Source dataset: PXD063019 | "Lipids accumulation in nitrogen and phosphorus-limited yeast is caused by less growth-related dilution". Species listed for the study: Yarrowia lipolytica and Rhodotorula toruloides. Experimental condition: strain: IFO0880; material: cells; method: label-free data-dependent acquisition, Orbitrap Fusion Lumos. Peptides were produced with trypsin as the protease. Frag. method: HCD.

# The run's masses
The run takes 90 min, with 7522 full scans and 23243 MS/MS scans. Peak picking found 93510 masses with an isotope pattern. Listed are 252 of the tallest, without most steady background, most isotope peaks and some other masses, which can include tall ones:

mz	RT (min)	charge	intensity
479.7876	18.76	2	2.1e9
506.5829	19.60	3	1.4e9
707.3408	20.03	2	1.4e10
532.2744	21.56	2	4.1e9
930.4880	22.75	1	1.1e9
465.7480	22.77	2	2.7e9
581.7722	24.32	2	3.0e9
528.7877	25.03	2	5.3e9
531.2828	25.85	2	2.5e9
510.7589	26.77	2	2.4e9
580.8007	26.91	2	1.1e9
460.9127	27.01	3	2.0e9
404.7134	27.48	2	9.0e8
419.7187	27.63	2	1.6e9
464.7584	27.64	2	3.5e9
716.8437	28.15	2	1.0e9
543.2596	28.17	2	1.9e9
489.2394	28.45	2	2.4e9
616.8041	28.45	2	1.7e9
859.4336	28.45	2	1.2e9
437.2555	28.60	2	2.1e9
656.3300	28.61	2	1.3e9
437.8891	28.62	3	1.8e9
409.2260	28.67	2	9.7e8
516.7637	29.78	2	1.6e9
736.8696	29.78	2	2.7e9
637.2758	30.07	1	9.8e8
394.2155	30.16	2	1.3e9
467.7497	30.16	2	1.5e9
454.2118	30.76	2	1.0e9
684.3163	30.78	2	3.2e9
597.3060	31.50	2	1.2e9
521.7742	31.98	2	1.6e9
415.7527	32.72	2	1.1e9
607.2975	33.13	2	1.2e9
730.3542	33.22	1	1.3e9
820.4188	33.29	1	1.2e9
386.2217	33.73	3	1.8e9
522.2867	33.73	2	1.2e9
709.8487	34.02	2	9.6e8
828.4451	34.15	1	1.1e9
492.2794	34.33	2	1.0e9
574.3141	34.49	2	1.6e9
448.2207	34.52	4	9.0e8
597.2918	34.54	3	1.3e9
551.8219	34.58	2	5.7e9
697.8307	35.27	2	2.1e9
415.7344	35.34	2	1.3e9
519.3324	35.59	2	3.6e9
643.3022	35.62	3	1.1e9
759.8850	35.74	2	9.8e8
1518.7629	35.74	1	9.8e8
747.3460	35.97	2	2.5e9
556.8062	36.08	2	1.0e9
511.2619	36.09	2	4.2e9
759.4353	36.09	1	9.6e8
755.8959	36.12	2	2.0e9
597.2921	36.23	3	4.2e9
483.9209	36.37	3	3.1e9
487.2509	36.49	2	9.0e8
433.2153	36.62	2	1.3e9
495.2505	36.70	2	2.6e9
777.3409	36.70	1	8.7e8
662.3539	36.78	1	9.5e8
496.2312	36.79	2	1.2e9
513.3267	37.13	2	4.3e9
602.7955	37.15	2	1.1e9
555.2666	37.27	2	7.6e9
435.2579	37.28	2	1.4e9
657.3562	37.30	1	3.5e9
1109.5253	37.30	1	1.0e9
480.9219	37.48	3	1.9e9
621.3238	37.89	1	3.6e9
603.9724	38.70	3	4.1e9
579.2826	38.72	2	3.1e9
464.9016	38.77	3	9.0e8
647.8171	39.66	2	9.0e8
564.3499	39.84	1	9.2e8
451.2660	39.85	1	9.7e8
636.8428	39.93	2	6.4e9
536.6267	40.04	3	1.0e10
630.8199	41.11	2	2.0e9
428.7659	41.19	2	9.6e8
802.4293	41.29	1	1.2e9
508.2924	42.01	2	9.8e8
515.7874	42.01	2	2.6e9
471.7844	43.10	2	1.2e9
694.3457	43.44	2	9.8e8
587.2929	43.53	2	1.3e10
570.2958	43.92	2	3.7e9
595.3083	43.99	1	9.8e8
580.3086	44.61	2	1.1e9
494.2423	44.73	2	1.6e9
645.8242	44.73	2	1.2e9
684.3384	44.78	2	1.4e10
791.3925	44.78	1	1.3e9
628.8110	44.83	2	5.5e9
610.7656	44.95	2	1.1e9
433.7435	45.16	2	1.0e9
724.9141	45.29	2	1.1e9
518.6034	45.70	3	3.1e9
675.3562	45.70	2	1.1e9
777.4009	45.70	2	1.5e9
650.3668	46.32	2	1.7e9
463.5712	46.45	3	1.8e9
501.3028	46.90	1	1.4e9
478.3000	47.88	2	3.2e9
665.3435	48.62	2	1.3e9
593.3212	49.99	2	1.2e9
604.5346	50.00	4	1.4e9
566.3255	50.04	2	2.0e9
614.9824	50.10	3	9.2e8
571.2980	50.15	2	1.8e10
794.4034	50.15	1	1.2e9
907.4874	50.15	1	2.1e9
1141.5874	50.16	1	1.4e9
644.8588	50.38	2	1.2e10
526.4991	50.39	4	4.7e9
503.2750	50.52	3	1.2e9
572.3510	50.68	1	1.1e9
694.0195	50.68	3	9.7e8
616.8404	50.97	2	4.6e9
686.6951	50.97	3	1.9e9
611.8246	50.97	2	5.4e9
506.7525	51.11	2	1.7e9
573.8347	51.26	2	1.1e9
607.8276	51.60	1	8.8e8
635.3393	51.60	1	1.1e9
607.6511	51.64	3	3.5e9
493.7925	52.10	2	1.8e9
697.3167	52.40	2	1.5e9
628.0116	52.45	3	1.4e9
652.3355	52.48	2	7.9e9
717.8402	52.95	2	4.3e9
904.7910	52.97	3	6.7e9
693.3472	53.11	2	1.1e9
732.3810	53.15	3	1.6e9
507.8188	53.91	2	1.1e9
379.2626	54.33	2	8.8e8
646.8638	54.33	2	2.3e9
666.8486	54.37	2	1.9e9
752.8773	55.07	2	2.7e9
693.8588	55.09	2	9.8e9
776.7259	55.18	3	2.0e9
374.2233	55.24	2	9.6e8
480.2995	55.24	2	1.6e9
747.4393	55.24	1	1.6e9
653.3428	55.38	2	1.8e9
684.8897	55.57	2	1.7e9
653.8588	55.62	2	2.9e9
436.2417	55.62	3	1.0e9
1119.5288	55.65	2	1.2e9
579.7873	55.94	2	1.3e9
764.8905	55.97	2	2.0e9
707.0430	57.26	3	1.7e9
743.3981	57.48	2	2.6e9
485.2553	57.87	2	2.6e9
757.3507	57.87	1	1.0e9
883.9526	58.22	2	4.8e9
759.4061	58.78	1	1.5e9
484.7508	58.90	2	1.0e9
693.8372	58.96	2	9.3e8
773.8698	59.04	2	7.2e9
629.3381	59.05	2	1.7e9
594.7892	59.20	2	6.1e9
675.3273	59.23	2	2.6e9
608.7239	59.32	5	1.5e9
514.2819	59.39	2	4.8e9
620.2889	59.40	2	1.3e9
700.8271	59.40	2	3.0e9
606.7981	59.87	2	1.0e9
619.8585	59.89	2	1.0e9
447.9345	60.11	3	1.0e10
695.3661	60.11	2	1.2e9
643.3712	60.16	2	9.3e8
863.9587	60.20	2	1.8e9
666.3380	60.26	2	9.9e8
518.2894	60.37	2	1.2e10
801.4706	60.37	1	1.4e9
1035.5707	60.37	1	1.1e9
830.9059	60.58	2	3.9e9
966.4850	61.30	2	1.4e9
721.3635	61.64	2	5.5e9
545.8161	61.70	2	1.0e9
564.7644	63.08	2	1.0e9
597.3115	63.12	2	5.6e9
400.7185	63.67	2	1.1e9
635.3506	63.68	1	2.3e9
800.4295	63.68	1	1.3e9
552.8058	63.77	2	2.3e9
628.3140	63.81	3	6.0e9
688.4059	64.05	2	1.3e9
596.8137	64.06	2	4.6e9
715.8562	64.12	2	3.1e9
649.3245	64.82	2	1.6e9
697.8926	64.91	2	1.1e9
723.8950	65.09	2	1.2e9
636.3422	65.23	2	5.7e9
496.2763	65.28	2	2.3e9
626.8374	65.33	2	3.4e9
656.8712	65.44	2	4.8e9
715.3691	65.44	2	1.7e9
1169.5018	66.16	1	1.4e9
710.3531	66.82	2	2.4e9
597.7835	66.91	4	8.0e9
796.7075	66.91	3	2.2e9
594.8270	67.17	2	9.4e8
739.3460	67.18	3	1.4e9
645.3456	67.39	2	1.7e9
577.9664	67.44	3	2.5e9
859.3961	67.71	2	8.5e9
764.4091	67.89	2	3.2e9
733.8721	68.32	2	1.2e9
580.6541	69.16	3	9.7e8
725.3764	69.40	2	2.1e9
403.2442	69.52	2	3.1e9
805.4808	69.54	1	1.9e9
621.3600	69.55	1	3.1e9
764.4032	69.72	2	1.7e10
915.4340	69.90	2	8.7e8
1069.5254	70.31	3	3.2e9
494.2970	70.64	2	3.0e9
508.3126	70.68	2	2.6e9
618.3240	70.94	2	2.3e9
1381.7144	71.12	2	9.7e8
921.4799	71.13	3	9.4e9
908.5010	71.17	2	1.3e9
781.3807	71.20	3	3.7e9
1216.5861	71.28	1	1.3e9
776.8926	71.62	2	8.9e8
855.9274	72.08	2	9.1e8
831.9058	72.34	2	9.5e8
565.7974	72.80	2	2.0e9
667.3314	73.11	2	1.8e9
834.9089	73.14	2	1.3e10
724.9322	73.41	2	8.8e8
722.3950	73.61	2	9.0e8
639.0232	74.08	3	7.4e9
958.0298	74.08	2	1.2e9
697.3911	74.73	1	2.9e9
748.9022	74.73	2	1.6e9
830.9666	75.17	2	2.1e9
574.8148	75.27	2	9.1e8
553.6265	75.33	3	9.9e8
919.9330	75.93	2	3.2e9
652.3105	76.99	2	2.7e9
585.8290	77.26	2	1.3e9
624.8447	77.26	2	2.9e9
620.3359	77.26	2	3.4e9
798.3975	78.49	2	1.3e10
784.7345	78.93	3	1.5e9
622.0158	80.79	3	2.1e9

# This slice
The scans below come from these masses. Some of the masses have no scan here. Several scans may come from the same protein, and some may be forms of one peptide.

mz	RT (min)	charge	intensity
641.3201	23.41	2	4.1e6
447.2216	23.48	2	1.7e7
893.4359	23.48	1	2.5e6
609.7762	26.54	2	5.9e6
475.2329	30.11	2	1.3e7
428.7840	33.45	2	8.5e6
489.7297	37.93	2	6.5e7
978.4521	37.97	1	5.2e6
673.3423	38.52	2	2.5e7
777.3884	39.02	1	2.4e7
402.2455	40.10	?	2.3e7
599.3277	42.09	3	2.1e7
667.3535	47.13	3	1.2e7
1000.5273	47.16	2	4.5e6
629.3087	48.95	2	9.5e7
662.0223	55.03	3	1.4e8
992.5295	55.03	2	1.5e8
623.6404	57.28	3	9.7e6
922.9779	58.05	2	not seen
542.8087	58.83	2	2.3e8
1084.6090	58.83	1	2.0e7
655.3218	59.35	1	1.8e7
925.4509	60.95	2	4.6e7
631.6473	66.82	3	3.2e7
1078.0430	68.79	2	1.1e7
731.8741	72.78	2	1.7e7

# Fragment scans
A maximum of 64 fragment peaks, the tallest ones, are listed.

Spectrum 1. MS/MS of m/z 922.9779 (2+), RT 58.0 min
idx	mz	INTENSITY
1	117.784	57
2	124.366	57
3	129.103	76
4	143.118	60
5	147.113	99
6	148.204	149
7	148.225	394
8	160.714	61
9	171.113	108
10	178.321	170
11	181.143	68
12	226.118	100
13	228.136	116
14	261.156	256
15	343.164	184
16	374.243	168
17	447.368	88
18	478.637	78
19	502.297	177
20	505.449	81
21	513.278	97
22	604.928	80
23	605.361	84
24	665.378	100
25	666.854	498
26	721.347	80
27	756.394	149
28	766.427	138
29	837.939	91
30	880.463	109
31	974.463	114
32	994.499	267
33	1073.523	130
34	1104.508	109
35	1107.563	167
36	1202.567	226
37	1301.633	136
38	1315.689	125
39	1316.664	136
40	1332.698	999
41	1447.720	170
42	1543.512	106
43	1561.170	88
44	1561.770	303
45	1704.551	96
Best match: GLINDPQLNNTYQINK (confidence 0.99)
Protein: 3-deoxy-7-phosphoheptulonate synthase (AAT19DRAFT_12155, A0A2T0AFG1)
Labelled peaks: 1332.698 is y11, 666.854 is y11++, 1561.770 is y13, 994.499 is y8, 261.156 is y2, 343.164 is int IND, 502.297 is y4, 1447.720 is y12, 374.243 is y3, 1107.563 is y9, 1315.689 is y11-NH3, 228.136 is int IN, 880.463 is y7, 171.113 is b2, 226.118 is int PQ, 147.113 is y1, 837.939 is y14++, 721.347 is b7-NH3, 129.103 is y1-H2O, 143.118 is a2

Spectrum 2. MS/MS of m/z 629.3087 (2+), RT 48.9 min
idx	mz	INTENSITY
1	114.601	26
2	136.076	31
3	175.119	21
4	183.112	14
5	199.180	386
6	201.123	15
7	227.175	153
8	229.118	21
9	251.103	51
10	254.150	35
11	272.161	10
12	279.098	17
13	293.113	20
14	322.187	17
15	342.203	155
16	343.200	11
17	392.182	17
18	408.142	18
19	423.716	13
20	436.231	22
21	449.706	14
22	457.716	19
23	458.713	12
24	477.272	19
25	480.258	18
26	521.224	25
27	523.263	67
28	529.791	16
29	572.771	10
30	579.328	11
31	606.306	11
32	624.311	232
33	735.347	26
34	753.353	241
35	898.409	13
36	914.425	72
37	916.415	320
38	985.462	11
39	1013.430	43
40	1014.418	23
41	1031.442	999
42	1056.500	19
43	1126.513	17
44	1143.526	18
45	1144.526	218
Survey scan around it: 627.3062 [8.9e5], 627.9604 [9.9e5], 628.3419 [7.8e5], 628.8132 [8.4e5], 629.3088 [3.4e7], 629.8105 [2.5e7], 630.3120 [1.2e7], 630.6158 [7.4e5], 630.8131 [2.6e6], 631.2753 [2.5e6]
Best match: ILDYETSNFR (confidence 0.99)
Protein: Neuroguidin-like protein (FGENESH: predicted gene_1.176, A0A0K3C795)
Labelled peaks: 1031.442 is y8, 199.180 is a2, 916.415 is y7, 753.353 is y6, 624.311 is y5, 1144.526 is y9, 342.203 is b3, 227.175 is b2, 523.263 is y4, 251.103 is int DY-CO, 1013.430 is y8-H2O, 136.076 is imm(Y), 521.224 is int LDYE, 1014.418 is y8-NH3, 436.231 is y3, 175.119 is y1, 229.118 is int LD, 293.113 is int YE, 408.142 is int DYE, 1126.513 is y9-H2O, 279.098 is int DY, 322.187 is y2, 392.182 is int LDY, 201.123 is int LD-CO, 449.706 is y7-H2O++, 898.409 is y7-H2O, 458.713 is y7++, 606.306 is y5-H2O, 572.771 is y9++

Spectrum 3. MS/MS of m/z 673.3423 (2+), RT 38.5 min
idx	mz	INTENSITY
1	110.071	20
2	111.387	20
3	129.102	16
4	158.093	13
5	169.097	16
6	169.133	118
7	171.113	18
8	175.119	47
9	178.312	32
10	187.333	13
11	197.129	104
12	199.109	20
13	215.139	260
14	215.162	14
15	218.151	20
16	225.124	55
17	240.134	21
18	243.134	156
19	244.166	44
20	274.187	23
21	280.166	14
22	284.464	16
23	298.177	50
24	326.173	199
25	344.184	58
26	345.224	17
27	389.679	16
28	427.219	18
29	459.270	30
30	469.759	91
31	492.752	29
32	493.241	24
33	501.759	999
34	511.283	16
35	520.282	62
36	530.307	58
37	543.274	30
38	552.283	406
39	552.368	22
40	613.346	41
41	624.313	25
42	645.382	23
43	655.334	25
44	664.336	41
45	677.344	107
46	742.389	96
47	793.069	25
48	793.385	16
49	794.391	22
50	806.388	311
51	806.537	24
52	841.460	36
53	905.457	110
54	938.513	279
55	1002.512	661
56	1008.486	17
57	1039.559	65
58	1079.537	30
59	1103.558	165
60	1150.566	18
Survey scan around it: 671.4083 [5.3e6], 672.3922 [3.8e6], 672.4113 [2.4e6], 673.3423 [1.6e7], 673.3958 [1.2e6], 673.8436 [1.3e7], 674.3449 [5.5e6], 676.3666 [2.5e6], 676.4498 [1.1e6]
Best match: EITPVEM[+15.9949]ANAVR (confidence 0.99)
Protein: Elongation factor G, mitochondrial (FGENESH: predicted gene_2.367, A0A0K3C9M7)
Labelled peaks: 501.759 is y9++, 1002.512 is y9, 552.283 is y10++, 806.388 is y7, 938.513 is y9-CH4SO, 215.139 is a2, 326.173 is b3-H2O, 1103.558 is y10, 243.134 is b2, 169.133 is int PV-CO, 905.457 is y8, 677.344 is y6, 197.129 is int PV, 742.389 is y7-CH4SO, 469.759 is y9-CH4SO++, 1039.559 is y10-CH4SO, 520.282 is y10-CH4SO++, 530.307 is y5, 344.184 is b3, 225.124 is b2-H2O, 298.177 is int TPV, 175.119 is y1, 664.336 is precursor-H2O++, 613.346 is y6-CH4SO, 841.460 is y8-CH4SO, 543.274 is y10-H2O++, 459.270 is y4, 492.752 is y9-H2O++, 493.241 is y9-NH3++, 274.187 is y2, 199.109 is int TP, 171.113 is int AV, 427.219 is int TPVE, 345.224 is y3, 280.166 is int TPV-H2O, 158.093 is y1-NH3

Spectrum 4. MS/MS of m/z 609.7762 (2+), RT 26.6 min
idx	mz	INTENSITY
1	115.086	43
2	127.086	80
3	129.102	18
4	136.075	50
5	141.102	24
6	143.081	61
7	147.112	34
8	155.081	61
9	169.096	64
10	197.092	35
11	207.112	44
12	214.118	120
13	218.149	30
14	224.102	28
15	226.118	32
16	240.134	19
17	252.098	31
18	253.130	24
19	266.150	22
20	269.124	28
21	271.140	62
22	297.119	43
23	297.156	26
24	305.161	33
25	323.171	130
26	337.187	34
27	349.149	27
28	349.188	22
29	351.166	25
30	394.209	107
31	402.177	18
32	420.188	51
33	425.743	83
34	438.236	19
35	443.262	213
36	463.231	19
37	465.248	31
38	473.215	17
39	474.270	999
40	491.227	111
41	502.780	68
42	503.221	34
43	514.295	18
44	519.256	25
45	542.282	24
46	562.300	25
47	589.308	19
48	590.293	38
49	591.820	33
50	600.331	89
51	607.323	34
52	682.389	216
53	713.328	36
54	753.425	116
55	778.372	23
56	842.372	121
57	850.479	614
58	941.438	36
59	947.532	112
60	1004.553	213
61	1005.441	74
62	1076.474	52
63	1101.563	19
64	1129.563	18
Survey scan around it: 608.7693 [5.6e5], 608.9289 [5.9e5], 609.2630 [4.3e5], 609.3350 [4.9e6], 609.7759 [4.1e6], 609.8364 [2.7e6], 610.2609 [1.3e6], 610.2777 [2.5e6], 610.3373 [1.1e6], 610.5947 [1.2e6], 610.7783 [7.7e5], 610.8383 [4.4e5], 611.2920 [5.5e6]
Best match: AAAYEQM[+15.9949]SGFK (confidence 0.90)
Protein: Neuroguidin-like protein (FGENESH: predicted gene_1.176, A0A0K3C795)
Labelled peaks: 842.372 is y7, 214.118 is b3, 1005.441 is y8, 143.081 is b2, 1076.474 is y9, 136.075 is imm(Y), 115.086 is a2, 941.438 is y8-CH4SO, 713.328 is y6, 147.112 is y1, 503.221 is y8++, 778.372 is y7-CH4SO, 438.236 is y4, 129.102 is y1-H2O

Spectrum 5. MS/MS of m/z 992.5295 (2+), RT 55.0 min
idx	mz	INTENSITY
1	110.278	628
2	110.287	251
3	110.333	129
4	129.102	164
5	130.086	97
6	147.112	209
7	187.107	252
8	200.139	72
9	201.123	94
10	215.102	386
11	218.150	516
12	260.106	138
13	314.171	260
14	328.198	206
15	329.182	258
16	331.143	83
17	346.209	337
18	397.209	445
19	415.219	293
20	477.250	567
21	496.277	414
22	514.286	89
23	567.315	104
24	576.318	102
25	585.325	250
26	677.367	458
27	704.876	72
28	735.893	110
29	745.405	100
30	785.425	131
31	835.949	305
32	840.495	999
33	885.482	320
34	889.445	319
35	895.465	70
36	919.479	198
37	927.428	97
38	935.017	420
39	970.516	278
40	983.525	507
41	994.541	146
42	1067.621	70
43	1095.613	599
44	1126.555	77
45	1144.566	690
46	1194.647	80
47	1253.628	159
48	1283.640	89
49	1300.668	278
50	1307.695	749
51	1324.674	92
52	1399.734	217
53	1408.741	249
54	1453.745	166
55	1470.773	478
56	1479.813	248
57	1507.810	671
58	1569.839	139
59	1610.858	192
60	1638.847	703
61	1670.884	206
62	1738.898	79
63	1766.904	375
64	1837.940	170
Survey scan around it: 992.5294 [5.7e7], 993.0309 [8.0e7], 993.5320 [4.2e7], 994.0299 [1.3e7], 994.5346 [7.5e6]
Best match: DVVTVAVRPGTPDTVMQAK (confidence 0.99)
Protein: RHTO0S02e03136g1_1 (RHTO0S_02e03136g, A0A061AP85)
Labelled peaks: 840.495 is b8, 1307.695 is b13, 1638.847 is b16, 1144.566 is y11, 1507.810 is b15, 1095.613 is b11, 477.250 is y4, 218.150 is y2, 983.525 is precursor-H2O++, 1470.773 is y14, 677.367 is y6, 397.209 is b4-H2O, 935.017 is y18++, 496.277 is b5-H2O, 215.102 is b2, 1766.904 is b17, 346.209 is y3, 885.482 is y17++, 889.445 is y8, 835.949 is y16++, 415.219 is b4, 1300.668 is y12, 314.171 is b3, 329.182 is y3-NH3, 187.107 is a2, 585.325 is b6, 1408.741 is b14, 1479.813 is a15, 1399.734 is y13, 147.112 is y1, 1670.884 is y16, 328.198 is y3-H2O, 919.479 is b18++, 1610.858 is a16, 1837.940 is b18, 1453.745 is y14-NH3, 129.102 is y1-H2O, 1569.839 is y15, 260.106 is int MQ, 785.425 is y15++, 735.893 is y14++, 567.315 is b6-H2O, 576.318 is y5, 745.405 is b15-H2O++, 130.086 is y1-NH3, 201.123 is y2-NH3, 1283.640 is y12-NH3, 514.286 is b5, 331.143 is int MQA, 1126.555 is y11-H2O, 704.876 is b14++, 200.139 is y2-H2O, 1067.621 is a11

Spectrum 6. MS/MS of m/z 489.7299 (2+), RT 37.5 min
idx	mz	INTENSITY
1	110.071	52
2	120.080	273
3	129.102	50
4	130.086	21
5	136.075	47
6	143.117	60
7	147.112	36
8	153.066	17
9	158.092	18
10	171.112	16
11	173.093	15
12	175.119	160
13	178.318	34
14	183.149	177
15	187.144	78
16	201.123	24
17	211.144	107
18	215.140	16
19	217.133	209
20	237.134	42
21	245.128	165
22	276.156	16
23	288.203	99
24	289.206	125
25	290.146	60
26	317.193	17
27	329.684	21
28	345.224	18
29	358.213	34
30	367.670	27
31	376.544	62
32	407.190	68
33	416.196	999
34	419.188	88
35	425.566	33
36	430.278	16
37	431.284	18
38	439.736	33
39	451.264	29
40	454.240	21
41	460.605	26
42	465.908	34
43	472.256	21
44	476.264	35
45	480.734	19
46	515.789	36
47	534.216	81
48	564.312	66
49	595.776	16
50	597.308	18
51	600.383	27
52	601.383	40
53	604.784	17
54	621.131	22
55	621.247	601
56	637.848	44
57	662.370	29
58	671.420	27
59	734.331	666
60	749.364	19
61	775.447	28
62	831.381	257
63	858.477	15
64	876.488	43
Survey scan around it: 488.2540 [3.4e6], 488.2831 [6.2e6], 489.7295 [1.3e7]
Best match: FPLSDEDR (confidence 0.99)
Protein: Elongation factor G, mitochondrial (FGENESH: predicted gene_2.367, A0A0K3C9M7)
Labelled peaks: 416.196 is y7++, 734.331 is y6, 621.247 is y5, 120.080 is imm(F), 831.381 is y7, 217.133 is a2, 183.149 is int PL-CO, 245.128 is b2, 175.119 is y1, 211.144 is int PL, 419.188 is y3, 534.216 is y4, 407.190 is y7-H2O++, 290.146 is y2, 358.213 is b3, 367.670 is y6++, 201.123 is int LS, 158.092 is y1-NH3

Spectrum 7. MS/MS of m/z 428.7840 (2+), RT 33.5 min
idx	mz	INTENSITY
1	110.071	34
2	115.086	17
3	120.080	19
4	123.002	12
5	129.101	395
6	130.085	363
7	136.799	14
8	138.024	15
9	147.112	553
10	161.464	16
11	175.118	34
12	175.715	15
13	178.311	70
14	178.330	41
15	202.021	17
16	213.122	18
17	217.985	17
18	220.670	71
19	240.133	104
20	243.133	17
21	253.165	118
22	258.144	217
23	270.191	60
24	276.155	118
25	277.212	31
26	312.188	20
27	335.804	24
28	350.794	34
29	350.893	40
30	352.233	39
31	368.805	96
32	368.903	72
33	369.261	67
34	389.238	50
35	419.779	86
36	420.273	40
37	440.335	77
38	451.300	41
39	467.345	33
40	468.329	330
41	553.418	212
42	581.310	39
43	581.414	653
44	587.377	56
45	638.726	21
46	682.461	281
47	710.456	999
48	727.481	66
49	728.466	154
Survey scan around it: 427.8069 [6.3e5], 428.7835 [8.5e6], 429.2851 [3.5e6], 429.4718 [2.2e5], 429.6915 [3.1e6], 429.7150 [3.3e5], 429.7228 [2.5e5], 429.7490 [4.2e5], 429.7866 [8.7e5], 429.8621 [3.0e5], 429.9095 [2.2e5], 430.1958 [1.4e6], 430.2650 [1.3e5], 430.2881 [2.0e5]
Best match: LRVVLEK (confidence 0.80)
Protein: Neuroguidin-like protein (FGENESH: predicted gene_1.176, A0A0K3C795), if the peptide is right
Labelled peaks: 710.456 is b6, 581.414 is b5, 147.112 is y1, 129.101 is y1-H2O, 130.085 is y1-NH3, 468.329 is b4, 682.461 is a6, 258.144 is y2-H2O, 553.418 is a5, 253.165 is b2-NH3, 276.155 is y2, 419.779 is precursor-H2O++, 440.335 is a4, 369.261 is b3, 270.191 is b2, 587.377 is y5, 389.238 is y3, 451.300 is b4-NH3, 420.273 is precursor-NH3++, 352.233 is b3-NH3, 243.133 is int LE

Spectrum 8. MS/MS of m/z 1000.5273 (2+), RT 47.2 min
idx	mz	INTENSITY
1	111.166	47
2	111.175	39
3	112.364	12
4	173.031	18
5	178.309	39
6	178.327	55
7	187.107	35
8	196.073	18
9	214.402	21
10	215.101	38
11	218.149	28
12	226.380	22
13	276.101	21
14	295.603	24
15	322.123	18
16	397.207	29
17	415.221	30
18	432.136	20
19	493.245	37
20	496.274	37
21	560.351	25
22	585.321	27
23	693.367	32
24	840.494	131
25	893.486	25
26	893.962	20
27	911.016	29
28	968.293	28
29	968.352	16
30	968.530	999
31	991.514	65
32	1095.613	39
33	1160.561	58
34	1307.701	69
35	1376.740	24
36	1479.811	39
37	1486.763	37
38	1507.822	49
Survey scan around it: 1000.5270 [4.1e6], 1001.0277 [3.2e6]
Relative to scan 5, the neutral mass is about 16.00 Da heavier. Recurring here: scan 5's b2, b4, b6, b8, b11, b13, b15 and y2. Shifted by that mass, divided by the ion's charge: scan 5's y4 to 493.245, y6 to 693.367, y11 to 1160.561, y14 to 1486.763, y17++ to 893.486.
Best match: DVVTVAVRPGTPDTVM[+15.9949]QAK (confidence 0.99)
Protein: RHTO0S02e03136g1_1 (RHTO0S_02e03136g, A0A061AP85)
Labelled peaks: 968.530 is precursor-CH4SO++, 840.494 is b8, 1307.701 is b13, 991.514 is precursor-H2O++, 1160.561 is y11, 1507.822 is b15, 1095.613 is b11, 1479.811 is a15, 215.101 is b2, 1486.763 is y14, 496.274 is b5-H2O, 493.245 is y4, 187.107 is a2, 693.367 is y6, 415.221 is b4, 397.207 is b4-H2O, 218.149 is y2, 585.321 is b6, 893.486 is y17++

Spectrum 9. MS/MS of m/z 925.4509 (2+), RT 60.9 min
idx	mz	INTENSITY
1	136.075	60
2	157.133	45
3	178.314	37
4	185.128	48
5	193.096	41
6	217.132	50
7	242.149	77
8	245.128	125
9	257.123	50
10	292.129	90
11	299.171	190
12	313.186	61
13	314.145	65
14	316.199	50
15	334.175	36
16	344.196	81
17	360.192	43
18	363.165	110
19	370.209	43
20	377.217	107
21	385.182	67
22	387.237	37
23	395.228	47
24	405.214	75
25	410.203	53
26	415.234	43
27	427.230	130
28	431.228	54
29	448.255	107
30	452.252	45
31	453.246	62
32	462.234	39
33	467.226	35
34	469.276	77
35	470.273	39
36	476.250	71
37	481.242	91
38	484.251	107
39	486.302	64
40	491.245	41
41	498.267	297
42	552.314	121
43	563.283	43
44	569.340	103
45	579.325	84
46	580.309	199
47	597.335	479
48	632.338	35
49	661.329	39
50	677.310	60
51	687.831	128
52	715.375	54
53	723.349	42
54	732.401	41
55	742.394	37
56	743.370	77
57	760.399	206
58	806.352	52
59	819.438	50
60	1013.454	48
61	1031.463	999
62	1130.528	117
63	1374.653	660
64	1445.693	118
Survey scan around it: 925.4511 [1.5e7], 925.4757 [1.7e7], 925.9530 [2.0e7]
Best match: ALGYAPFVPQEGETEGGK (confidence 0.99)
Protein: DUF1479-domain-containing protein (AAT19DRAFT_11023, A0A2S9ZYM9)
Labelled peaks: 1031.463 is y10, 1374.653 is y13, 687.831 is y13++, 1445.693 is y14, 1130.528 is y11, 448.255 is a5, 377.217 is a4, 292.129 is int GYA, 344.196 is int PFV, 242.149 is b3, 405.214 is b4, 476.250 is b5, 677.310 is y7, 136.075 is imm(Y), 806.352 is y8, 819.438 is b8, 185.128 is b2, 1013.454 is y10-H2O, 157.133 is a2, 415.234 is int APFV, 723.349 is y14++, 491.245 is y5, 334.175 is int LGY

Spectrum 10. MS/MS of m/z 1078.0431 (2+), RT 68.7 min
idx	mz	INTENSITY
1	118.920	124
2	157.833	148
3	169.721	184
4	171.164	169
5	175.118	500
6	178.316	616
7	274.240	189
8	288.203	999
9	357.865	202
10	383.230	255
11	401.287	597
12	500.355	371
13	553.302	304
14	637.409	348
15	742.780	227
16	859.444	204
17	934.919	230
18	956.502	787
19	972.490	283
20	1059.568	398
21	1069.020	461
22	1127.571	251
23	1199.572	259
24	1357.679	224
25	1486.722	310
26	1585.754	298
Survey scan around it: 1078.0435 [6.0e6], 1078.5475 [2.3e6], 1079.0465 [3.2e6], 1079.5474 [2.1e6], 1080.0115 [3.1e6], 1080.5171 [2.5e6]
Best match: QGISAIVETEGNPAC[+47.9847]HVILR (confidence 0.85)
Protein: 3-deoxy-7-phosphoheptulonate synthase (AAT19DRAFT_12155, A0A2T0AFG1)
Labelled peaks: 288.203 is y2, 956.502 is y8, 401.287 is y3, 175.118 is y1, 1069.020 is precursor-H2O++, 500.355 is y4, 637.409 is y5, 1486.722 is y13, 553.302 is b6-NH3, 1585.754 is y14, 1199.572 is b12, 1127.571 is y10, 1357.679 is y12, 859.444 is y7

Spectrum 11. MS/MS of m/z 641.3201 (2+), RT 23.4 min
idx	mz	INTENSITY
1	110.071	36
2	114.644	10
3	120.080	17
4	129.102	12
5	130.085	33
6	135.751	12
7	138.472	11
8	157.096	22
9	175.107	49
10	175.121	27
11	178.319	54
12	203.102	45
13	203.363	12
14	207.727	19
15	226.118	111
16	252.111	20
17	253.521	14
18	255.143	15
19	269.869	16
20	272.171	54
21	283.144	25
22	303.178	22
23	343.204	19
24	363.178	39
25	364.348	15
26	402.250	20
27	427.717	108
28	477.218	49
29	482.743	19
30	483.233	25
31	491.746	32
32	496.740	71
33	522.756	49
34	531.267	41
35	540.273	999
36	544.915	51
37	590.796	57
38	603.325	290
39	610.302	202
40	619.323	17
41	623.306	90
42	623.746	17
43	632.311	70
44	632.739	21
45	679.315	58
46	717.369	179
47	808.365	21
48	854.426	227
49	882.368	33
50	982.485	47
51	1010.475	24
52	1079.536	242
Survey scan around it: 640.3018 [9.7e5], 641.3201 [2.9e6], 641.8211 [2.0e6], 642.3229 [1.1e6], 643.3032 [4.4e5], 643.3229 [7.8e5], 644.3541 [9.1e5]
Best match: not identified

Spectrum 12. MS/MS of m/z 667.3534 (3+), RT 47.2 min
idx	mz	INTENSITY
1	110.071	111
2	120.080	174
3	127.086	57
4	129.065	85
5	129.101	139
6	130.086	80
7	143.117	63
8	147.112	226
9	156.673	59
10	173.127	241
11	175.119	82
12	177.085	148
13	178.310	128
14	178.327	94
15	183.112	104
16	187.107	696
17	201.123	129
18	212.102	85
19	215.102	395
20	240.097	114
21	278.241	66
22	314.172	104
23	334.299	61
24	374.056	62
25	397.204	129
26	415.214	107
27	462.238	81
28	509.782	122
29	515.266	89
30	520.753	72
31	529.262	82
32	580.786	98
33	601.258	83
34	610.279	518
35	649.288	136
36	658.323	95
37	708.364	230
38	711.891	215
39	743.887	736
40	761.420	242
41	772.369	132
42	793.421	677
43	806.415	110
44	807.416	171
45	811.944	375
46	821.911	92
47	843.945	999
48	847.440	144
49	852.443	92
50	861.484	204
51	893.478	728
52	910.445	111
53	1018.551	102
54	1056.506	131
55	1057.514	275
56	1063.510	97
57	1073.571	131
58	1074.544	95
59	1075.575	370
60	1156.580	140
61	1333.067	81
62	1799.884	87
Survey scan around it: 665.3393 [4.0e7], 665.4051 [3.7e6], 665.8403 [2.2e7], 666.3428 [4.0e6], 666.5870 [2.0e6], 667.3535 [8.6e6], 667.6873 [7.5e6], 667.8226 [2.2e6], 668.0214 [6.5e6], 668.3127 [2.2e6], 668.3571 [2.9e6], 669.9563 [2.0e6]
Same neutral mass as scan 8, in a different charge state and at about the same time. Recurring here: scan 8's b2, b4 and y17++.
Best match: DVVTVAVRPGTPDTVM[+15.9949]QAK (confidence 0.90)
Protein: RHTO0S02e03136g1_1 (RHTO0S_02e03136g, A0A061AP85)
Labelled peaks: 843.945 is y16++, 743.887 is y14++, 893.478 is y17++, 187.107 is a2, 793.421 is y15++, 215.102 is b2, 811.944 is y16-CH4SO++, 761.420 is y15-CH4SO++, 708.364 is y13++, 147.112 is y1, 711.891 is y14-CH4SO++, 861.484 is y17-CH4SO++, 129.101 is y1-H2O, 397.204 is b4-H2O, 201.123 is y2-NH3, 415.214 is b4, 314.172 is b3, 580.786 is y11++, 1063.510 is y10, 130.086 is y1-NH3

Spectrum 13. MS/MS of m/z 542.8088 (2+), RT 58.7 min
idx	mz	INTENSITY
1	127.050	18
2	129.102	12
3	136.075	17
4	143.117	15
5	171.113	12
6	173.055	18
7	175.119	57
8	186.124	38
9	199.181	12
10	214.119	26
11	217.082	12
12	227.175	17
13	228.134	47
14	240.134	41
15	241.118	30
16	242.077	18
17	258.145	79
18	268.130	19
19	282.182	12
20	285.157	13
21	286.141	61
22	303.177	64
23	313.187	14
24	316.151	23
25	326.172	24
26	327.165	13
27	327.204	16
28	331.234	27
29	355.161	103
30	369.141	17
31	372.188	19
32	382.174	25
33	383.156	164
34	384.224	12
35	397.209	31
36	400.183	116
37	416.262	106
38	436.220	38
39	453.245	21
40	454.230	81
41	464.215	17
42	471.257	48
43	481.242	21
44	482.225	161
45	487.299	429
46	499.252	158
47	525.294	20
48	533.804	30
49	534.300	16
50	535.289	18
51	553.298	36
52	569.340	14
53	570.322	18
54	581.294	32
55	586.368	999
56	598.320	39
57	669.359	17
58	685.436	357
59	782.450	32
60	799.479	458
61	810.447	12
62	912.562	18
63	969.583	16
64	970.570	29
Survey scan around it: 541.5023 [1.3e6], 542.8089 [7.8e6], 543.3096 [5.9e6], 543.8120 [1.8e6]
Best match: N[+0.9840]GLNVVALQR (confidence 0.98)
Protein: RHTO0S02e03136g1_1 (RHTO0S_02e03136g, A0A061AP85)
Labelled peaks: 586.368 is y5, 799.479 is y7, 487.299 is y4, 685.436 is y6, 383.156 is b4-NH3, 482.225 is b5-NH3, 499.252 is b5, 400.183 is b4, 416.262 is y3, 258.145 is a3, 303.177 is y2, 286.141 is b3, 175.119 is y1, 471.257 is a5, 228.134 is int LN, 598.320 is b6, 186.124 is int NV-CO, 581.294 is b6-NH3, 533.804 is precursor-H2O++, 214.119 is int NV, 382.174 is b4-H2O, 481.242 is b5-H2O, 268.130 is b3-H2O, 372.188 is a4, 570.322 is a6, 173.055 is b2, 912.562 is y8, 669.359 is b7, 534.300 is precursor-NH3++, 327.204 is int LNV, 969.583 is y9, 143.117 is int GL-CO, 313.187 is int NVV, 569.340 is y5-NH3, 285.157 is int GLN, 171.113 is int GL, 384.224 is int GLNV

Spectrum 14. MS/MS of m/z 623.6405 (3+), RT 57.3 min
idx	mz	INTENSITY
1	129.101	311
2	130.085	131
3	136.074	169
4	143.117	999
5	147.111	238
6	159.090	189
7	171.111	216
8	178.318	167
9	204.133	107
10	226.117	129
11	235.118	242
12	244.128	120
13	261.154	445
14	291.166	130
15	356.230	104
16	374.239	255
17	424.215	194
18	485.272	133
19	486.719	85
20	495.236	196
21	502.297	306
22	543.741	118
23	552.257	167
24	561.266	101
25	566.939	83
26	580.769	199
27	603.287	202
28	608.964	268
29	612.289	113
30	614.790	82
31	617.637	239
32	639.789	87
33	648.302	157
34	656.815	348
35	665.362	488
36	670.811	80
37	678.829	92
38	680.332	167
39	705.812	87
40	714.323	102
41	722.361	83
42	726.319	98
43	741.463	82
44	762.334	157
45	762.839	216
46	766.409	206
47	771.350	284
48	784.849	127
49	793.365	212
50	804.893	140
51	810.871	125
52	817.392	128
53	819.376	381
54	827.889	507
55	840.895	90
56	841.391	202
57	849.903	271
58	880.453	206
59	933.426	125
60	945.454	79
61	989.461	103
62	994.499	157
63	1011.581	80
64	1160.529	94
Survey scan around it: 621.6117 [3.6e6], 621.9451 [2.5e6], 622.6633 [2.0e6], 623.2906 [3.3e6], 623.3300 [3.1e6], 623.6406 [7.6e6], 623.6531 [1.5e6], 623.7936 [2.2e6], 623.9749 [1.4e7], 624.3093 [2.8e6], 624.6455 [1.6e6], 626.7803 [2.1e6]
Against scan 1, this peptide measures about 23.96 Da heavier. The peaks in common include scan 1's b2, y1, y2, y3, y4, y7 and y8. Moved by the same mass, divided by the ion's charge: scan 1's y14++ to 849.903.
Best match: GLINDPQLNNTYQINK plus an aluminium ion in place of three protons (+23.958 Da), site not determined (confidence 0.90)
Protein: 3-deoxy-7-phosphoheptulonate synthase (AAT19DRAFT_12155, A0A2T0AFG1)
Labelled peaks: 143.117 is a2, 665.362 is y5, 261.154 is y2, 129.101 is y1-H2O, 502.297 is y4, 849.903 is y14++, 374.239 is y3, 617.637 is precursor-H2O+++, 147.111 is y1, 171.111 is b2, 793.365 is y13++, 766.409 is y6, 880.453 is y7, 841.391 is y14-NH3++, 136.074 is imm(Y), 994.499 is y8, 762.334 is b7, 485.272 is y4-NH3, 130.085 is y1-NH3, 226.117 is int PQ, 784.849 is y13-NH3++, 244.128 is y2-NH3, 356.230 is y3-H2O, 989.461 is b9, 840.895 is y14-H2O++, 566.939 is y14+++

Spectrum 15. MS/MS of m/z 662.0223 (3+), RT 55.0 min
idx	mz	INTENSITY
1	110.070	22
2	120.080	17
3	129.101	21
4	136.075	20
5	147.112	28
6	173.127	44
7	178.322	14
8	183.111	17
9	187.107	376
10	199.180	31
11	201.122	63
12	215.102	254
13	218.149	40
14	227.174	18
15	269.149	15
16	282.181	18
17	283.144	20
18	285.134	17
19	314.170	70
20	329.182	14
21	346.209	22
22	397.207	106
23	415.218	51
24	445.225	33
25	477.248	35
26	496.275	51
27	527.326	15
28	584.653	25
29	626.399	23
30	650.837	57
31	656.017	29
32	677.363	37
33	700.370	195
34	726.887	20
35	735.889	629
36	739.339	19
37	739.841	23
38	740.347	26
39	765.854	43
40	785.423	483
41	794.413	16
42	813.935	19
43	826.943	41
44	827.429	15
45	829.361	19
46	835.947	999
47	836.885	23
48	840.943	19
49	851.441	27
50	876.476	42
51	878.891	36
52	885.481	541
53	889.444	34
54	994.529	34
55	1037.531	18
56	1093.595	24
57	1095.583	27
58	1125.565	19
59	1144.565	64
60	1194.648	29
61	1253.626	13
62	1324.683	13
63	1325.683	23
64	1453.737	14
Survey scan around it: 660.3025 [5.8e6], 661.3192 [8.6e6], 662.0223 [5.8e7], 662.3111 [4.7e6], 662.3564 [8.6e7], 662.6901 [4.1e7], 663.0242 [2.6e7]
Same neutral mass as scan 5, at another charge and at about the same time. Shared peaks include that scan's y4, y6, y8, y11, y14++, y15++, y16++ and y17++.
Best match: DVVTVAVRPGTPDTVMQAK (confidence 0.99)
Protein: RHTO0S02e03136g1_1 (RHTO0S_02e03136g, A0A061AP85)
Labelled peaks: 835.947 is y16++, 735.889 is y14++, 885.481 is y17++, 785.423 is y15++, 187.107 is a2, 215.102 is b2, 700.370 is y13++, 397.207 is b4-H2O, 314.170 is b3, 1144.565 is y11, 201.122 is y2-NH3, 650.837 is y12++, 415.218 is b4, 496.275 is b5-H2O, 876.476 is y17-H2O++, 826.943 is y16-H2O++, 218.149 is y2, 677.363 is y6, 477.248 is y4, 889.444 is y8, 445.225 is y8++, 656.017 is precursor-H2O+++, 147.112 is y1, 346.209 is y3, 129.101 is y1-H2O, 726.887 is y14-H2O++, 827.429 is y16-NH3++, 1453.737 is y14-NH3, 329.182 is y3-NH3

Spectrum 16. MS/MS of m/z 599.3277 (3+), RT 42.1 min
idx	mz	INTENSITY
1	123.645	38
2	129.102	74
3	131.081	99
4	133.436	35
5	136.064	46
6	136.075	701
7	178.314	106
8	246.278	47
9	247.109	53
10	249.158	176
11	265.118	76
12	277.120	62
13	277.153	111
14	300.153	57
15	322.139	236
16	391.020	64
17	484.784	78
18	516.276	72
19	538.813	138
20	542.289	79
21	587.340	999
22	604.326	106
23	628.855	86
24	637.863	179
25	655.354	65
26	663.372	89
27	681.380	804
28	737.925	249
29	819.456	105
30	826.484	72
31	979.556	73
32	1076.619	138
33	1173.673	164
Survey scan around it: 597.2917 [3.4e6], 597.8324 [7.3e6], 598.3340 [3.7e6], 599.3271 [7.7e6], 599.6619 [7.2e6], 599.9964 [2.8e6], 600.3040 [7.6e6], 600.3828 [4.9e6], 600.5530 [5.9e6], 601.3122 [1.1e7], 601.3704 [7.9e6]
Best match: SAYLSTPPPRPLPSGQK (confidence 0.99)
Protein: Stress-activated map kinase interacting protein 1 (SIN1)-domain containing protein (FGENESH: predicted gene_10.220, A0A0K3CLE5)
Labelled peaks: 587.340 is y11++, 681.380 is y13++, 136.075 is imm(Y), 737.925 is y14++, 322.139 is b3, 637.863 is y12++, 249.158 is int YL-CO, 1173.673 is y11, 538.813 is y10++, 1076.619 is y10, 277.153 is int YL, 819.456 is y15++, 131.081 is a2, 628.855 is y12-H2O++, 129.102 is y1-H2O, 516.276 is y5

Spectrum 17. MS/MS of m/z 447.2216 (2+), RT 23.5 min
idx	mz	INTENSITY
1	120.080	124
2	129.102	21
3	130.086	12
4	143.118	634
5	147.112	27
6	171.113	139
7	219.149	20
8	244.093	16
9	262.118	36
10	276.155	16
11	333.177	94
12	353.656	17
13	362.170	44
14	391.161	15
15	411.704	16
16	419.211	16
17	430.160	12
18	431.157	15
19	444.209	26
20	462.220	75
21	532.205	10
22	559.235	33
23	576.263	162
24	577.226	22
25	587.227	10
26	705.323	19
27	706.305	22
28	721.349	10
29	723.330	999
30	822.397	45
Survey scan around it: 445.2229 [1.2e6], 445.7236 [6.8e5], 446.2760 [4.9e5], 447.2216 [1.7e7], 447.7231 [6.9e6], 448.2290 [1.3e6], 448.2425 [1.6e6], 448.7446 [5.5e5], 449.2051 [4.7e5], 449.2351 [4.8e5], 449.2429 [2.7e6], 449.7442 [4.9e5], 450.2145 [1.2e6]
Best match: AVFNEGEK (confidence 0.99)
Protein: Elongation factor G, mitochondrial (FGENESH: predicted gene_2.367, A0A0K3C9M7)
Labelled peaks: 723.330 is y6, 143.118 is a2, 576.263 is y5, 171.113 is b2, 120.080 is imm(F), 333.177 is y3, 462.220 is y4, 822.397 is y7, 362.170 is y6++, 262.118 is int FN, 559.235 is y5-NH3, 147.112 is y1, 444.209 is y4-H2O, 706.305 is y6-NH3, 129.102 is y1-H2O, 705.323 is y6-H2O, 353.656 is y6-NH3++, 276.155 is y2, 411.704 is y7++, 244.093 is int NE, 391.161 is int FNE, 130.086 is y1-NH3, 430.160 is int NEGE

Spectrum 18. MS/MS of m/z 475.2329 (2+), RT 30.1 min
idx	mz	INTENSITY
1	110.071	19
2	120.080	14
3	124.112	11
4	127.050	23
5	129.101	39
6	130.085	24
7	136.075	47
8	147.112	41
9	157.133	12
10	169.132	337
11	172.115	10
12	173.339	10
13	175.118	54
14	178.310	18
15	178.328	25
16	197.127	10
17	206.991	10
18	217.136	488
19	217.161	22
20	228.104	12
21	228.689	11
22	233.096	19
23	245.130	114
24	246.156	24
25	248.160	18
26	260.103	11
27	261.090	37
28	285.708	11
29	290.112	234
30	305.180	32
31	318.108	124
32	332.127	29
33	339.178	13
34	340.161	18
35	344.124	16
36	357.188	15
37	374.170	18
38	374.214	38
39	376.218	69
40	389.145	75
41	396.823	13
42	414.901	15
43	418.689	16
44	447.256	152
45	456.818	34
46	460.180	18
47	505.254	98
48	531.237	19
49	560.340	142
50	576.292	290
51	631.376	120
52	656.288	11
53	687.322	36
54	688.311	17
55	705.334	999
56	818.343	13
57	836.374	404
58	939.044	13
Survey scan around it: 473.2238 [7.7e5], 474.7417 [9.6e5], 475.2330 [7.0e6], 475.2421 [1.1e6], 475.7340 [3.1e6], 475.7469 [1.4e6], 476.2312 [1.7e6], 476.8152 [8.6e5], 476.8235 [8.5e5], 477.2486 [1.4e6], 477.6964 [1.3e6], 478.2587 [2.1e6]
Best match: IMEAMQAR (confidence 0.99)
Protein: Glutathione S-transferase, C-terminal-like protein (AAT19DRAFT_8789, A0A2T0AI77)
Labelled peaks: 705.334 is y6, 217.136 is a2, 836.374 is y7, 576.292 is y5, 245.130 is b2, 505.254 is y4, 175.118 is y1, 374.214 is y3, 261.090 is int ME, 687.322 is y6-H2O, 332.127 is int MEA, 246.156 is y2, 233.096 is int ME-CO, 374.170 is b3, 688.311 is y6-NH3, 418.689 is y7++, 357.188 is y3-NH3

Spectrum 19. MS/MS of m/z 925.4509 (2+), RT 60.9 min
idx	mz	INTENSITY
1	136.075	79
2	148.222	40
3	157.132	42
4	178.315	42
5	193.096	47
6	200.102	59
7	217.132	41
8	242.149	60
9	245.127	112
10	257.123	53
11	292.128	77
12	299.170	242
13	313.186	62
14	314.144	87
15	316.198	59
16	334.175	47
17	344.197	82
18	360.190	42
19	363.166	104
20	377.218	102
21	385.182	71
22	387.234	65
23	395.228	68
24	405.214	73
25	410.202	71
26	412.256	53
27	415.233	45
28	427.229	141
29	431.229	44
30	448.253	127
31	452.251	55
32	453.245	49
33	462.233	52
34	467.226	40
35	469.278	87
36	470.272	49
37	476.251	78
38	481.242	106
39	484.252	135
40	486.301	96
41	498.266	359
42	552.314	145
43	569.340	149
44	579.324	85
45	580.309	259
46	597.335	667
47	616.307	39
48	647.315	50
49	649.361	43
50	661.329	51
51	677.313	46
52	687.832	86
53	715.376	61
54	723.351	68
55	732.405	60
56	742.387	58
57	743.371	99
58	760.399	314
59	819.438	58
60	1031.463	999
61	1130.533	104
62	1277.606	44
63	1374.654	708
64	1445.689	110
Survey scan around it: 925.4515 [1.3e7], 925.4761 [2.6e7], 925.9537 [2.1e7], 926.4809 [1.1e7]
The same precursor as scan 9 and at about the same time. Recurring here: that scan's b8, y7, y10, y11, y13, y13++, y14 and y14++.
Best match: ALGYAPFVPQEGETEGGK (confidence 0.90)
Protein: DUF1479-domain-containing protein (AAT19DRAFT_11023, A0A2S9ZYM9)
Labelled peaks: 1031.463 is y10, 1374.654 is y13, 448.253 is a5, 1445.689 is y14, 1130.533 is y11, 377.218 is a4, 687.832 is y13++, 344.197 is int PFV, 136.075 is imm(Y), 476.251 is b5, 292.128 is int GYA, 405.214 is b4, 723.351 is y14++, 242.149 is b3, 819.438 is b8, 334.175 is int LGY, 677.313 is y7, 415.233 is int APFV, 1277.606 is y12, 157.132 is a2

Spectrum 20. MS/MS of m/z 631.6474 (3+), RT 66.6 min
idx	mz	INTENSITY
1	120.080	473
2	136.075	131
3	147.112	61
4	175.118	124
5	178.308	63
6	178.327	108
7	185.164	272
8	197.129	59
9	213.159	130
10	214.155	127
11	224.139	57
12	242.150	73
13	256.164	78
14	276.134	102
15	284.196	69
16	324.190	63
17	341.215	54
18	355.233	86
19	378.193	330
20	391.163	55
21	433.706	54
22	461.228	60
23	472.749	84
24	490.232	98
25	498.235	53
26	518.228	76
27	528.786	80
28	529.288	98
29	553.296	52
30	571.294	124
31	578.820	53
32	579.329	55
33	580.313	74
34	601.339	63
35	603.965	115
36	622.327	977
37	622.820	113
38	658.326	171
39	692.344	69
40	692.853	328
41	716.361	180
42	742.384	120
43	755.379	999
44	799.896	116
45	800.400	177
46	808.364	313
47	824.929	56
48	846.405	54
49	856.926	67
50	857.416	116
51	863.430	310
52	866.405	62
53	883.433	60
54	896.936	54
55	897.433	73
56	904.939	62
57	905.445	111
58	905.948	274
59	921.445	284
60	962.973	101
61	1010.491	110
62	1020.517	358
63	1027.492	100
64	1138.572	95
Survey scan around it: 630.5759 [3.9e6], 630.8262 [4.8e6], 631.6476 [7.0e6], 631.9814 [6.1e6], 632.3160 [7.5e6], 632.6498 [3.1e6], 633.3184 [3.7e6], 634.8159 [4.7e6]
Best match: YPIVNEFFQPSATSHR (confidence 0.90)
Protein: FGENESH: predicted gene_1.280 protein (FGENESH: predicted gene_1.280, A0A0K3C4A6)
Labelled peaks: 755.379 is y7, 120.080 is imm(F), 378.193 is y7++, 863.430 is b7, 716.361 is b6, 658.326 is y6, 136.075 is imm(Y), 175.118 is y1, 571.294 is y5, 1010.491 is b8, 490.232 is int VNEF, 856.926 is y15-NH3++, 866.405 is y8-NH3, 883.433 is y8, 391.163 is int NEF, 433.706 is y8-NH3++, 846.405 is b7-NH3, 553.296 is int PIVNE

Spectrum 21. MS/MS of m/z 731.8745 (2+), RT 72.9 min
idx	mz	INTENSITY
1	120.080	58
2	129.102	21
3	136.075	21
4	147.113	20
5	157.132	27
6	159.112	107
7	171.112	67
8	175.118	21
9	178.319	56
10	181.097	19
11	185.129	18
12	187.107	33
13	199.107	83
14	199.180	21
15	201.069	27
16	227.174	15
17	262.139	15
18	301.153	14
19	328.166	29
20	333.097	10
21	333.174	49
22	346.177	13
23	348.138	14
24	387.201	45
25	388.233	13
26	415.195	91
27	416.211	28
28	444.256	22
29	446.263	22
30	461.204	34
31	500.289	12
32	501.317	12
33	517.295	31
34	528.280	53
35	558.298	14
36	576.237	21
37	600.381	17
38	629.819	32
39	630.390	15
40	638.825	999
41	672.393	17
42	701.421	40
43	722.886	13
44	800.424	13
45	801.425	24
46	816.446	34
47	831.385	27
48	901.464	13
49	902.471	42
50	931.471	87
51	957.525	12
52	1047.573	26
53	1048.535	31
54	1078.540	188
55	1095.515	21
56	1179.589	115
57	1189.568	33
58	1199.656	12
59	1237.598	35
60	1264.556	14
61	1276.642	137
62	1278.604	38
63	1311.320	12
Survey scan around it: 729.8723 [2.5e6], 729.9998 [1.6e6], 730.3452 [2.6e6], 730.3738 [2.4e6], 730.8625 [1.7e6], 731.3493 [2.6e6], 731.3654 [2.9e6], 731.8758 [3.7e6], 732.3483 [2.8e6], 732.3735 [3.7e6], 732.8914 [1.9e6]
Best match: none found

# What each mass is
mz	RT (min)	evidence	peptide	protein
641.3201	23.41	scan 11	unassigned	-
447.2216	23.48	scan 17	AVFNEGEK	Elongation factor G, mitochondrial (A0A0K3C9M7)
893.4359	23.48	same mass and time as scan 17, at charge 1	AVFNEGEK	Elongation factor G, mitochondrial (A0A0K3C9M7)
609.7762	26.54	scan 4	AAAYEQM[+15.9949]SGFK	Neuroguidin-like protein (A0A0K3C795)
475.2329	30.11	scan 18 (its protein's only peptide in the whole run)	IMEAMQAR	Glutathione S-transferase, C-terminal-like protein (A0A2T0AI77) (rests on one peptide)
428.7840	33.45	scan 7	LRVVLEK (uncertain)	Neuroguidin-like protein (A0A0K3C795), if the peptide is right
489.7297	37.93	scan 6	FPLSDEDR	Elongation factor G, mitochondrial (A0A0K3C9M7)
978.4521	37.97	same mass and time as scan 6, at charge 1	FPLSDEDR	Elongation factor G, mitochondrial (A0A0K3C9M7)
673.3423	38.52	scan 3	EITPVEM[+15.9949]ANAVR	Elongation factor G, mitochondrial (A0A0K3C9M7)
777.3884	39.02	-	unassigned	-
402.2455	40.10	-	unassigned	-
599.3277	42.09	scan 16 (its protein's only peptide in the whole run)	SAYLSTPPPRPLPSGQK	Stress-activated map kinase interacting protein 1 (SIN1)-domain containing protein (A0A0K3CLE5) (rests on one peptide)
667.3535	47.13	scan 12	DVVTVAVRPGTPDTVM[+15.9949]QAK	RHTO0S02e03136g1_1 (A0A061AP85)
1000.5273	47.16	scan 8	DVVTVAVRPGTPDTVM[+15.9949]QAK	RHTO0S02e03136g1_1 (A0A061AP85)
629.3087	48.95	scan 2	ILDYETSNFR	Neuroguidin-like protein (A0A0K3C795)
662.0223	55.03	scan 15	DVVTVAVRPGTPDTVMQAK	RHTO0S02e03136g1_1 (A0A061AP85)
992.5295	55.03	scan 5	DVVTVAVRPGTPDTVMQAK	RHTO0S02e03136g1_1 (A0A061AP85)
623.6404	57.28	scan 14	GLINDPQLNNTYQINK + an aluminium ion in place of three protons (+23.958 Da) (site open)	3-deoxy-7-phosphoheptulonate synthase (A0A2T0AFG1)
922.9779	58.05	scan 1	GLINDPQLNNTYQINK	3-deoxy-7-phosphoheptulonate synthase (A0A2T0AFG1)
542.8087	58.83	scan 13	N[+0.9840]GLNVVALQR	RHTO0S02e03136g1_1 (A0A061AP85)
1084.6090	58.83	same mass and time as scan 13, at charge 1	N[+0.9840]GLNVVALQR	RHTO0S02e03136g1_1 (A0A061AP85)
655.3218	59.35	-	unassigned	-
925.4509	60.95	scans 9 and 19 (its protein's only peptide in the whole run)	ALGYAPFVPQEGETEGGK	DUF1479-domain-containing protein (A0A2S9ZYM9) (rests on one peptide)
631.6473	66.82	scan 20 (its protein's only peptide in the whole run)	YPIVNEFFQPSATSHR	FGENESH: predicted gene_1.280 protein (A0A0K3C4A6) (rests on one peptide)
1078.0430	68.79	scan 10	QGISAIVETEGNPAC[+47.9847]HVILR	3-deoxy-7-phosphoheptulonate synthase (A0A2T0AFG1)
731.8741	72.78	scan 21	unassigned	-

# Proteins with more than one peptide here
- Scans 1, 10 and 14: 2 peptides of 3-deoxy-7-phosphoheptulonate synthase (AAT19DRAFT_12155, A0A2T0AFG1). These scans cover residues 119-134 and 228-247 of its 409 residues.
- Scans 2 and 4: 2 peptides of Neuroguidin-like protein (FGENESH: predicted gene_1.176, A0A0K3C795). These scans cover residues 255-264 and 320-330 of its 372 residues. Scan 7 may belong here too.
- Scans 3, 6 and 17: 3 peptides of Elongation factor G, mitochondrial (FGENESH: predicted gene_2.367, A0A0K3C9M7). These scans cover residues 71-78, 271-278 and 322-333 of its 789 residues.
- Scans 5, 8, 12, 13 and 15: 2 peptides of RHTO0S02e03136g1_1 (RHTO0S_02e03136g, A0A061AP85). These scans cover residues 30-39 and 189-207 of its 273 residues.